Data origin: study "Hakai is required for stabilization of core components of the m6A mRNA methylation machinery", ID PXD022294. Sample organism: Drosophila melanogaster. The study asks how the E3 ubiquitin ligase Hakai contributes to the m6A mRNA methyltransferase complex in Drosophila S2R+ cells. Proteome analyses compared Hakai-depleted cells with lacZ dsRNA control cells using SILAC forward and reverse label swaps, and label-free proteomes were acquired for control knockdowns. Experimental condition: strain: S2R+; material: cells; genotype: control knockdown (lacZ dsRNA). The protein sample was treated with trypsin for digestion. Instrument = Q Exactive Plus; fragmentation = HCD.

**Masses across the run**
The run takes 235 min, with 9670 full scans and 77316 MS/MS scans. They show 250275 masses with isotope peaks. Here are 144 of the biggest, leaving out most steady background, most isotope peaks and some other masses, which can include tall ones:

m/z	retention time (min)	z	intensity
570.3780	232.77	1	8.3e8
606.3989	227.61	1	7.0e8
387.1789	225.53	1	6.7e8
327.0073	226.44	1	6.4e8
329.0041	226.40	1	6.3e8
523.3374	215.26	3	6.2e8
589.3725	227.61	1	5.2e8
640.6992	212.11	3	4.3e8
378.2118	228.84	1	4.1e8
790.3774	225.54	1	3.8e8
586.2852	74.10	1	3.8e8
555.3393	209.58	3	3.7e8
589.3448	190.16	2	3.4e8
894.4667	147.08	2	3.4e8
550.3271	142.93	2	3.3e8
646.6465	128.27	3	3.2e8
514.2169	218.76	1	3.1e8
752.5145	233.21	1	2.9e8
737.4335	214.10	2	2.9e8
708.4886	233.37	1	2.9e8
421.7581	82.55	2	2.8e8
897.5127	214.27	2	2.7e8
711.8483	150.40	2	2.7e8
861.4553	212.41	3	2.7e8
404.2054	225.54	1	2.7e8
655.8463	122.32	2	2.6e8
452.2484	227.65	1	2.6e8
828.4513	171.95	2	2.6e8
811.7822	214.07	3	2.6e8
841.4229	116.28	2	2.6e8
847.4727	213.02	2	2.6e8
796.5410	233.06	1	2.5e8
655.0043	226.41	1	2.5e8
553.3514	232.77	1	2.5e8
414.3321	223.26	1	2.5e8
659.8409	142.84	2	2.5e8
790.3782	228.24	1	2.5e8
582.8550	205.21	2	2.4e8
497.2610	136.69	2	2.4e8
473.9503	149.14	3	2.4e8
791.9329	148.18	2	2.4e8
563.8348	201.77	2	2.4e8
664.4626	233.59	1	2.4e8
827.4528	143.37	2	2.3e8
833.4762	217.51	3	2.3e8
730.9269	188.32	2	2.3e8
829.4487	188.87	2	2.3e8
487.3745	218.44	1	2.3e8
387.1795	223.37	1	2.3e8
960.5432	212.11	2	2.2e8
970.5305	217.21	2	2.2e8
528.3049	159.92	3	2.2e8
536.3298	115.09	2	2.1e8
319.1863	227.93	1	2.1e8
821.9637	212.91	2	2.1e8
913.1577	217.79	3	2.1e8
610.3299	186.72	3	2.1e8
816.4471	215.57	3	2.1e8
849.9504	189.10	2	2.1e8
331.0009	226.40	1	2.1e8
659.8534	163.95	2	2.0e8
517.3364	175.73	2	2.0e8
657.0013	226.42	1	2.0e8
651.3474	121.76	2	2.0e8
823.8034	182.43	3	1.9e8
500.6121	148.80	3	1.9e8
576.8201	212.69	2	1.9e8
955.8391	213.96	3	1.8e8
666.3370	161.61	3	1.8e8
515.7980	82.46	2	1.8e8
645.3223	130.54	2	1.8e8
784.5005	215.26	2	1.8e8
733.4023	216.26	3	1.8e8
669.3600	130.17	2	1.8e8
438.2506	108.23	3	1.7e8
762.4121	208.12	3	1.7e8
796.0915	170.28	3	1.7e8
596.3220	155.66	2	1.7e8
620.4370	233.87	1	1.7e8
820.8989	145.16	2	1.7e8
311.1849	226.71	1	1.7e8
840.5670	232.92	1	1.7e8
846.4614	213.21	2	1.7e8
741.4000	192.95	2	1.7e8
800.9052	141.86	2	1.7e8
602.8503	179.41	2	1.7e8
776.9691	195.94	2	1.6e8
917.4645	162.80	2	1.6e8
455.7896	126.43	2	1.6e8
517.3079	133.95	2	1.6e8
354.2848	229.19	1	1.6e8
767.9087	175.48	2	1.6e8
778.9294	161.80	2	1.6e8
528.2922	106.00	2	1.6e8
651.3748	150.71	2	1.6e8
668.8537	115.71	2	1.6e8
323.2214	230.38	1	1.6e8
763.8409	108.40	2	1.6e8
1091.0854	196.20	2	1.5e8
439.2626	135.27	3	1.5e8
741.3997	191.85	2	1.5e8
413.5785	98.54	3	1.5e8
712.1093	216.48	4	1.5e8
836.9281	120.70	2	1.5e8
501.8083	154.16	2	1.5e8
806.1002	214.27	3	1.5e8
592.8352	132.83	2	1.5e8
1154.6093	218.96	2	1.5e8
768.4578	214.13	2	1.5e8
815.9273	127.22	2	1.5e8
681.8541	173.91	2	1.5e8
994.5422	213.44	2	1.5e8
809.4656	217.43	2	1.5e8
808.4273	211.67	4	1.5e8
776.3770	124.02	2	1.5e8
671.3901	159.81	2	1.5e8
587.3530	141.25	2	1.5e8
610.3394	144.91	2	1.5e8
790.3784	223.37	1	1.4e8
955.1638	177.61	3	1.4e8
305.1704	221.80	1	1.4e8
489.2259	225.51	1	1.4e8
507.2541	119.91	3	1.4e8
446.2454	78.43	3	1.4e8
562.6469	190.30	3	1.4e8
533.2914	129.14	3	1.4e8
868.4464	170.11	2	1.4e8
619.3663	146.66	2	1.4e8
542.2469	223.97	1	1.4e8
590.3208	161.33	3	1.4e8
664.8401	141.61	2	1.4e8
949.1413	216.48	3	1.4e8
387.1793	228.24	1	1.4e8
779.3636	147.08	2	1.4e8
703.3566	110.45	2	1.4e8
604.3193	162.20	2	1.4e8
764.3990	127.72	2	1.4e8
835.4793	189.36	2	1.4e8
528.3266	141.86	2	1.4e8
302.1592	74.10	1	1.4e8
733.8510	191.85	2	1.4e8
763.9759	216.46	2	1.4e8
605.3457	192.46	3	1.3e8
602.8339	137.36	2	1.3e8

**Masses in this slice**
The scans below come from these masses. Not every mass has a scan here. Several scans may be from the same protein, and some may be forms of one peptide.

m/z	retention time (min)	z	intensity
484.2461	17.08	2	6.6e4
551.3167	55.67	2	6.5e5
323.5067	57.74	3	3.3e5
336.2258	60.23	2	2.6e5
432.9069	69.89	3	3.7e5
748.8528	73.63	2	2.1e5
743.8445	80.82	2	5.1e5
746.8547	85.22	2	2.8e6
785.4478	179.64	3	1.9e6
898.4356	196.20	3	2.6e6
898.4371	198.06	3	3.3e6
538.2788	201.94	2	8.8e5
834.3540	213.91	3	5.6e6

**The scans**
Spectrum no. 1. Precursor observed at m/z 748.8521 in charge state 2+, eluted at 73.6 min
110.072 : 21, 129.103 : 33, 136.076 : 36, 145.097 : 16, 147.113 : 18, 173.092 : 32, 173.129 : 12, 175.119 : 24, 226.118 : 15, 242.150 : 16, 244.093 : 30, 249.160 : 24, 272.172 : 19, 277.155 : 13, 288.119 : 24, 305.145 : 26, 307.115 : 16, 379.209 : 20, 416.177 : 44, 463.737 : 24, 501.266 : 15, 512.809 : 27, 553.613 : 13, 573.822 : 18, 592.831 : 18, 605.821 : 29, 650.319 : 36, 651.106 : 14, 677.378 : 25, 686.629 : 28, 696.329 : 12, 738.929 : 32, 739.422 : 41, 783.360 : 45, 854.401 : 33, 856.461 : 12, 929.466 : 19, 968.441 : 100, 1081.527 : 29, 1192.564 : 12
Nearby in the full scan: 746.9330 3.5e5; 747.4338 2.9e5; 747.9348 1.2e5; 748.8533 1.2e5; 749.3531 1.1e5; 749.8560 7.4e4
Interpretation: TADQINASGW[Trp->Kynurenin]GSASK
Probability: 80%
Next best: none found
Identified fragments: 147.113: y1; 696.329: y7; 783.360: y8; 854.401: y9; 968.441: y10; 1081.527: y11; 173.092: b2; 288.119: b3; 416.177: b4; 129.103: y1-H2O; 1192.564: y12-NH3; 145.097: a2

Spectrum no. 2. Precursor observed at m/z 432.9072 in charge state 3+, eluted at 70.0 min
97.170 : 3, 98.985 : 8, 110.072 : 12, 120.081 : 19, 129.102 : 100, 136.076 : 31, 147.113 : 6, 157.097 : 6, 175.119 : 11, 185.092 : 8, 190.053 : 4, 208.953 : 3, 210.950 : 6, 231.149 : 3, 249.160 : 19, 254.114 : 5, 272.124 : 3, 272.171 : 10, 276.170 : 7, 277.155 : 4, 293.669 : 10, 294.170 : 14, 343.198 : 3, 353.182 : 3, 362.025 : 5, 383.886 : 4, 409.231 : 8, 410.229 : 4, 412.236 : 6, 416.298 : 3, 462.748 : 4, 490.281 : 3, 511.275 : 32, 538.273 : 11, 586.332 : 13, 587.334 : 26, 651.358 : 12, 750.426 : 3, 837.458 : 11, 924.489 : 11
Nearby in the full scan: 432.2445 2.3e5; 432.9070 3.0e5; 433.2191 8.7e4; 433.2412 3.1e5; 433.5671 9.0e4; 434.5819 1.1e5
Interpretation: FKPSSVLEHPR
Probability: 99%
Next best: none found
Identified fragments: 175.119: y1; 272.171: y2; 409.231: y3; 538.273: y4; 651.358: y5; 750.426: y6; 837.458: y7; 924.489: y8; 462.748: y8^2; 511.275: y9^2; 383.886: y10^3; 276.170: b2; 410.229: y7-H2O^2; 254.114: PSS-H2O internal; 272.124: PSS internal; 110.072: imm H; 120.081: imm F

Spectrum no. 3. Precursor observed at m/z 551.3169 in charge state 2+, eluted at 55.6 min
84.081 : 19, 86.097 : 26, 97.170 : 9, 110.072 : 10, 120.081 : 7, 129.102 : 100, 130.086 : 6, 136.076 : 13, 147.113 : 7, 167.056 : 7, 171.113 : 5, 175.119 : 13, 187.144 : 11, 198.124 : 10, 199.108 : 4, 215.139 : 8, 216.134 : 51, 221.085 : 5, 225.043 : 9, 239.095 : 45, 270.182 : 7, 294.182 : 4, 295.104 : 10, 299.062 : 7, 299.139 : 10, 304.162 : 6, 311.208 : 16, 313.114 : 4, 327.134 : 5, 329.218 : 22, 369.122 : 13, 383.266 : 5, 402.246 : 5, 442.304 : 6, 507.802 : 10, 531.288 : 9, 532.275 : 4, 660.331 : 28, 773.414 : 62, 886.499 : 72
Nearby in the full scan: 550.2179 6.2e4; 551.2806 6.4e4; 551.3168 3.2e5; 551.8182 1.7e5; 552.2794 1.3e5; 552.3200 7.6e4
Interpretation: SKLLEEQVR
Probability: 99%
Next best: none found
Identified fragments: 175.119: y1; 402.246: y3; 531.288: y4; 660.331: y5; 773.414: y6; 886.499: y7; 507.802: y8^2; 216.134: b2; 329.218: b3; 442.304: b4; 198.124: b2-H2O; 199.108: b2-NH3; 311.208: b3-H2O; 84.081: imm K-NH3; 86.097: imm L/I

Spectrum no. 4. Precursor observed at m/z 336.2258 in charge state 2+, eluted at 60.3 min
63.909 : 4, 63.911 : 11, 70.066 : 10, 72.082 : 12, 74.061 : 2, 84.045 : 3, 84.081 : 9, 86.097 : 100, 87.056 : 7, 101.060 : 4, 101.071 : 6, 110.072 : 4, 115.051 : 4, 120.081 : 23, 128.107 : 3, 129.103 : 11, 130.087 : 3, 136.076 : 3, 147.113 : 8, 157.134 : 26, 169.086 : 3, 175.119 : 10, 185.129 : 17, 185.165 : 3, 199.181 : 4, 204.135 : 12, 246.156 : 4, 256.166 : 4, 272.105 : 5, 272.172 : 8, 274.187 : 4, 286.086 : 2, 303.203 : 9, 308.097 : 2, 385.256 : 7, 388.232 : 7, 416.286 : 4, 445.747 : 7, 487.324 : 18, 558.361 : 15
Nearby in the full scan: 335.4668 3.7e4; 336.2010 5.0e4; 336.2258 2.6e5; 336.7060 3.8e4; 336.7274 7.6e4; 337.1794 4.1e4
Interpretation: LAALVGK
Probability: 95%
Next best: none found
Identified fragments: 147.113: y1; 204.135: y2; 303.203: y3; 416.286: y4; 487.324: y5; 558.361: y6; 185.129: b2; 256.166: b3; 129.103: y1-H2O; 130.087: y1-NH3; 157.134: a2; 72.082: imm V; 84.081: imm K-NH3; 86.097: imm L/I

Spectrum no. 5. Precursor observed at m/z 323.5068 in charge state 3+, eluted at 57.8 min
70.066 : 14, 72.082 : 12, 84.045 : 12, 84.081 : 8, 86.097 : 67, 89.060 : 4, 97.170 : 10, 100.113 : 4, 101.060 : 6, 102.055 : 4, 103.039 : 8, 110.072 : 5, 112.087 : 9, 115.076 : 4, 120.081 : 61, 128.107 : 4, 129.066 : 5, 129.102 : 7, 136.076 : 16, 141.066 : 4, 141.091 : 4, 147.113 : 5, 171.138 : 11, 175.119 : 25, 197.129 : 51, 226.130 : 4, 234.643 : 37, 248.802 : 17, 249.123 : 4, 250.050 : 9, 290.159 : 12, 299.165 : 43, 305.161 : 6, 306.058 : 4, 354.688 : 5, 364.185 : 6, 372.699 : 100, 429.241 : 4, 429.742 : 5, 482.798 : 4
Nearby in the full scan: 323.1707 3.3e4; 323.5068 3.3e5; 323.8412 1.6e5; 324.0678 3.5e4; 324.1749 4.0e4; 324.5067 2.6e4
Interpretation: [Gln->pyro-Glu]-QLFEHRR
Probability: 80%
Next best: none found
Identified fragments: 175.119: y1; 234.643: y3^2; 299.165: y4^2; 372.699: y5^2; 248.802: y5^3; 429.241: y6^2; 226.130: y3-NH3^2; 290.159: y4-H2O^2; 364.185: y5-NH3^2; 84.045: a1; 197.129: a2; 86.097: imm L/I; 102.055: imm E; 110.072: imm H; 112.087: imm R-NH3; 120.081: imm F

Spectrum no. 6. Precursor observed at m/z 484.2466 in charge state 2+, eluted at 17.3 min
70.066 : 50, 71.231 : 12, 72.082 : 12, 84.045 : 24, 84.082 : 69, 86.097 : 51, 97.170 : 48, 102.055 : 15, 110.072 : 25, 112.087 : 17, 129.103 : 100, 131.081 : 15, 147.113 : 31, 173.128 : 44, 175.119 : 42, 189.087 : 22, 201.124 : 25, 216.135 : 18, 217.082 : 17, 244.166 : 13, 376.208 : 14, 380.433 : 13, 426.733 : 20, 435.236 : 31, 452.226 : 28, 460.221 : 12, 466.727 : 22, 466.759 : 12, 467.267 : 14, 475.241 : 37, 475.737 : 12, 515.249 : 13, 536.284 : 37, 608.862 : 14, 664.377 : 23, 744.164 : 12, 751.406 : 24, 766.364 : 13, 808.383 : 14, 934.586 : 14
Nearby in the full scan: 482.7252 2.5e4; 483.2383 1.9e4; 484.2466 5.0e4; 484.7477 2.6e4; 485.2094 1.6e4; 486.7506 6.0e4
Interpretation: DTSKTPYR
Probability: 98%
Next best: none found
Identified fragments: 175.119: y1; 435.236: y3; 536.284: y4; 664.377: y5; 751.406: y6; 376.208: y6^2; 426.733: y7^2; 217.082: b2; 515.249: b5-H2O; 189.087: a2; 475.241: parent-H2O^2; 475.737: parent-NH3^2; 70.066: imm P; 84.082: imm K-NH3; 112.087: imm R-NH3

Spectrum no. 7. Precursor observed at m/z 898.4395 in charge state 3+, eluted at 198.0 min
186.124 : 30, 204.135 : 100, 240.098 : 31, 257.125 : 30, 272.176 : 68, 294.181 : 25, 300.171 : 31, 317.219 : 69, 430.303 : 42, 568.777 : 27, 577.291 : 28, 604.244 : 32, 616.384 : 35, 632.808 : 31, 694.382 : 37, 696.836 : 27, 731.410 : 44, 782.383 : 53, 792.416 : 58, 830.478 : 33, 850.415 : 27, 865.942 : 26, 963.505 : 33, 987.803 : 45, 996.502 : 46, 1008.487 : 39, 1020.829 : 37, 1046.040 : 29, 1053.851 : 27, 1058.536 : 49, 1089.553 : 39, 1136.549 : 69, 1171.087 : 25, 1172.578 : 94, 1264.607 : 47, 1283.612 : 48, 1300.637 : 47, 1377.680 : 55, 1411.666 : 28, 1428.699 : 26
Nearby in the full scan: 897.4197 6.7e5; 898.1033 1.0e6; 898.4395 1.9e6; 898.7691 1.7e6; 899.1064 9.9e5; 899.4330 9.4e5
Interpretation: WLQQHVSEQQQQNC[Nethylmaleimide]VDWLLGK with an M+1 precursor
Probability: 99%
Next best: none found
Identified fragments: 204.135: y2; 317.219: y3; 430.303: y4; 616.384: y5; 731.410: y6; 830.478: y7; 1058.536: y8; 1172.578: y9; 1300.637: y10; 1428.699: y11; 300.171: b2; 792.416: b6; 1008.487: b8; 1136.549: b9; 568.777: b9^2; 1264.607: b10; 632.808: b10^2; 696.836: b11^2; 186.124: y2-H2O; 1283.612: y10-NH3; 1411.666: y11-NH3; 272.176: a2; 257.125: QQ internal

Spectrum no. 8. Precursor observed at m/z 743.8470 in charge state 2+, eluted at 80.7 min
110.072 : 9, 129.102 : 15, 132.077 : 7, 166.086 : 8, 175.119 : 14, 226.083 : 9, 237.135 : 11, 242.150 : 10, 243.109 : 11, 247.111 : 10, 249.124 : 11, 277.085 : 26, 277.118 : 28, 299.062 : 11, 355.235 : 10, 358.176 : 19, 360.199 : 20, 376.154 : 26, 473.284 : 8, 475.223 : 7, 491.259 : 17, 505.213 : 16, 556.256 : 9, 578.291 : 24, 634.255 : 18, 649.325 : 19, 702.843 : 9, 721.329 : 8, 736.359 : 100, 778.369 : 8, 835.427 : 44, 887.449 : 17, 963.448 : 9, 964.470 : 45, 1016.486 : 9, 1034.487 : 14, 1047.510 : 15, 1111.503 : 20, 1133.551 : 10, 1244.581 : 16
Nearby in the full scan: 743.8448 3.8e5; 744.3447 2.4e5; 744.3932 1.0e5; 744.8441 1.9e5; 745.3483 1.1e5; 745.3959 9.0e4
Interpretation: EFVM[Oxidation]EVSASGSTAR
Probability: 99%
Next best: none found
Identified fragments: 175.119: y1; 491.259: y5; 578.291: y6; 649.325: y7; 736.359: y8; 835.427: y9; 964.470: y10; 1111.503: y11; 556.256: y11^2; 277.118: b2; 1047.510: y11-CH4SO; 358.176: b3-H2O; 505.213: b4-H2O; 634.255: b5-H2O; 249.124: a2; 247.111: VM[Oxidation] internal; 277.085: M[Oxidation]E internal; 376.154: VM[Oxidation]E internal; 475.223: VM[Oxidation]EV internal
Apparently also in the isolation window: VAALVANAQSSAETR, charge 2, m/z 744.39; its peaks: 242.150: b3; 355.235: b4; 778.369: y7; 963.448: y9; 1034.487: y10; 1133.551: y11

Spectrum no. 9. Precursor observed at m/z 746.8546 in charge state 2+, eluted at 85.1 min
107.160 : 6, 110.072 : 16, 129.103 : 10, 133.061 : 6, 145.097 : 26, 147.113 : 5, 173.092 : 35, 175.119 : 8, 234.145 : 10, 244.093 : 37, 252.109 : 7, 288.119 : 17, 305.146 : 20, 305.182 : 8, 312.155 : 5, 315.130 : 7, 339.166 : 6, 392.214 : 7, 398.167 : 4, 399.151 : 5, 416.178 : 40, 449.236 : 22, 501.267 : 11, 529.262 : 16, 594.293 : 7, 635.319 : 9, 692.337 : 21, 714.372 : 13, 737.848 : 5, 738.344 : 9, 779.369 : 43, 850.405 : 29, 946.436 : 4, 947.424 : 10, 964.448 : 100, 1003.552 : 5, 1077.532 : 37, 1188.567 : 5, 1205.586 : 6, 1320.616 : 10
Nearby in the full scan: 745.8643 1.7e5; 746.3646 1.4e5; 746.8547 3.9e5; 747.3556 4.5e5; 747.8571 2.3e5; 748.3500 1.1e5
Interpretation: TADQINASGWGSASK
Probability: 99%
Next best: none found
Identified fragments: 147.113: y1; 234.145: y2; 305.182: y3; 392.214: y4; 449.236: y5; 635.319: y6; 692.337: y7; 779.369: y8; 850.405: y9; 964.448: y10; 1077.532: y11; 1205.586: y12; 1320.616: y13; 173.092: b2; 288.119: b3; 416.178: b4; 529.262: b5; 129.103: y1-H2O; 946.436: y10-H2O; 947.424: y10-NH3; 1188.567: y12-NH3; 594.293: y12-H2O^2; 398.167: b4-H2O; 399.151: b4-NH3; 145.097: a2; 501.267: a5; 737.848: parent-H2O^2; 738.344: parent-NH3^2; 244.093: DQ internal; 315.130: ADQ internal

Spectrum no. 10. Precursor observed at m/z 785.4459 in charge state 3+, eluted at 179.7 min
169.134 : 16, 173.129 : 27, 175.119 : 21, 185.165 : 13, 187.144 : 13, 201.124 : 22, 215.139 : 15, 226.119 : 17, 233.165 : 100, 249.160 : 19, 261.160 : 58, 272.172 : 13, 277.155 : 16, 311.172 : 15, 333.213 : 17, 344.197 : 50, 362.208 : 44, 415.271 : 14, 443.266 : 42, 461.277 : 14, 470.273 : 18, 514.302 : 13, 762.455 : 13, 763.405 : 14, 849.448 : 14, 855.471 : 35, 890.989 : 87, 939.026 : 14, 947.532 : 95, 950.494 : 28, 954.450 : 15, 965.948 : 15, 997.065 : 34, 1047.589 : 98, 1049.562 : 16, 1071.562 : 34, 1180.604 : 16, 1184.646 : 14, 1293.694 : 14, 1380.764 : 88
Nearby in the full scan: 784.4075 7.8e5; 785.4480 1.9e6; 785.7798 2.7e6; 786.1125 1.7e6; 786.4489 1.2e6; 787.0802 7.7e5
Interpretation: FLTVIASNKPVLSTNWLHSVK
Probability: 99%
Next best: none found
Identified fragments: 333.213: y3; 470.273: y4; 1071.562: y9; 1184.646: y10; 1380.764: y12; 855.471: y15^2; 890.989: y16^2; 947.532: y17^2; 997.065: y18^2; 1047.589: y19^2; 261.160: b2; 362.208: b3; 461.277: b4; 939.026: y17-NH3^2; 344.197: b3-H2O; 443.266: b4-H2O; 233.165: a2; 173.129: TV-CO internal; 187.144: LT-CO internal; 201.124: TV internal; 215.139: LT internal

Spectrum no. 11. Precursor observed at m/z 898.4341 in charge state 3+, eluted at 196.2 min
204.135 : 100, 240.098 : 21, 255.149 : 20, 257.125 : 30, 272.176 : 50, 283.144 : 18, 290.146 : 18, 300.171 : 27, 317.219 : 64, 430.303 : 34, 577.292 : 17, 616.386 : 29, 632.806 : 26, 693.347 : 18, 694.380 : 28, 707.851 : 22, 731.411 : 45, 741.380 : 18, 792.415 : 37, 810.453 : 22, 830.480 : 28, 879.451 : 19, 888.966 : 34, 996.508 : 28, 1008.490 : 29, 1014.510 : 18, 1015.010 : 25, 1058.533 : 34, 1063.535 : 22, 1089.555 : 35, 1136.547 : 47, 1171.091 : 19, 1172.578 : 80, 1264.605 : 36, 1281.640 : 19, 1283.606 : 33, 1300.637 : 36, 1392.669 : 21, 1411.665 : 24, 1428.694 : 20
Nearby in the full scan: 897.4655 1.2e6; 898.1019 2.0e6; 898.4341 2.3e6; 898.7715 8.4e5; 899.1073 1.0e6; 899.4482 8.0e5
Interpretation: WLQQHVSEQQQQNC[Nethylmaleimide]VDWLLGK with an M+1 precursor
Probability: 99%
Next best: none found
Identified fragments: 204.135: y2; 317.219: y3; 430.303: y4; 616.386: y5; 731.411: y6; 830.480: y7; 1058.533: y8; 1172.578: y9; 1300.637: y10; 1428.694: y11; 300.171: b2; 693.347: b5; 792.415: b6; 879.451: b7; 1008.490: b8; 1136.547: b9; 1264.605: b10; 632.806: b10^2; 1392.669: b11; 1283.606: y10-NH3; 1411.665: y11-NH3; 272.176: a2; 257.125: QQ internal

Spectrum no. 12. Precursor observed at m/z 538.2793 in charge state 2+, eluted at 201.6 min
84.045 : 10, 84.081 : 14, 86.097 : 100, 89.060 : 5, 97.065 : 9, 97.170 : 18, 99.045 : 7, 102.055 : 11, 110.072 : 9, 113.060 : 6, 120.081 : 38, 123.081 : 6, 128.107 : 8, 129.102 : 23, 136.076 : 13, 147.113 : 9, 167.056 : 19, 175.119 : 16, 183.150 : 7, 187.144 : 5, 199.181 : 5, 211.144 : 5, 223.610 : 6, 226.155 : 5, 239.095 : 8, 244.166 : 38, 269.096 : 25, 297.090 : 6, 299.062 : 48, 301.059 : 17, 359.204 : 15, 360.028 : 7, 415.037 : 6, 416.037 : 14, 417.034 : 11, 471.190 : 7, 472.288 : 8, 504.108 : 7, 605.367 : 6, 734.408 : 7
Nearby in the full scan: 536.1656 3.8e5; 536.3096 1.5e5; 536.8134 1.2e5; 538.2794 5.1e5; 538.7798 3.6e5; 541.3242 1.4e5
Interpretation: C[Nethylmaleimide]LEFTIPK
Probability: 98%
Next best: none found
Identified fragments: 147.113: y1; 244.166: y2; 605.367: y5; 734.408: y6; 471.190: b3; 129.102: y1-H2O; 226.155: y2-H2O; 84.045: imm E-H2O; 84.081: imm K-NH3; 86.097: imm L/I; 102.055: imm E; 120.081: imm F

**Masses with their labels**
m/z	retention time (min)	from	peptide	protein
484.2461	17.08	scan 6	DTSKTPYR	Sin3A
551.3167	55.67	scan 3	SKLLEEQVR	Sin3A
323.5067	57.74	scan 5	[Gln->pyro-Glu]-QLFEHRR (uncertain)	Sin3A, if the peptide is right
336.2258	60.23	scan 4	LAALVGK	mu2
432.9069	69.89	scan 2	FKPSSVLEHPR	mu2
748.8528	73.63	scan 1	TADQINASGW[Trp->Kynurenin]GSASK (uncertain)	Sin3A, if the peptide is right
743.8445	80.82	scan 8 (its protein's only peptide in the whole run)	EFVM[Oxidation]EVSASGSTAR	stau (rests on one peptide)
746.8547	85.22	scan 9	TADQINASGWGSASK	Sin3A
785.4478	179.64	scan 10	FLTVIASNKPVLSTNWLHSVK	mu2
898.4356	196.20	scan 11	WLQQHVSEQQQQNC[Nethylmaleimide]VDWLLGK with an M+1 precursor	Sin3A
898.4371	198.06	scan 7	WLQQHVSEQQQQNC[Nethylmaleimide]VDWLLGK with an M+1 precursor	Sin3A
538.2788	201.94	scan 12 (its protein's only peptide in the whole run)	C[Nethylmaleimide]LEFTIPK	cPges (rests on one peptide)
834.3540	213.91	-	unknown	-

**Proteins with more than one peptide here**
- Scans 2, 4 and 10: 3 peptides of PAX-interacting protein 1 (mu2, Q95RC8). These scans cover residues 56-62, 1134-1154 and 1178-1188 of its 1280 residues.
- Scans 3, 6, 7, 9 and 11: 4 peptides of Paired amphipathic helix protein Sin3a (Sin3A, A0A0B4K765). These scans cover residues 1774-1782, 1912-1947 and 1955-1962 of its 2066 residues. Scans 1 and 5 may belong here too.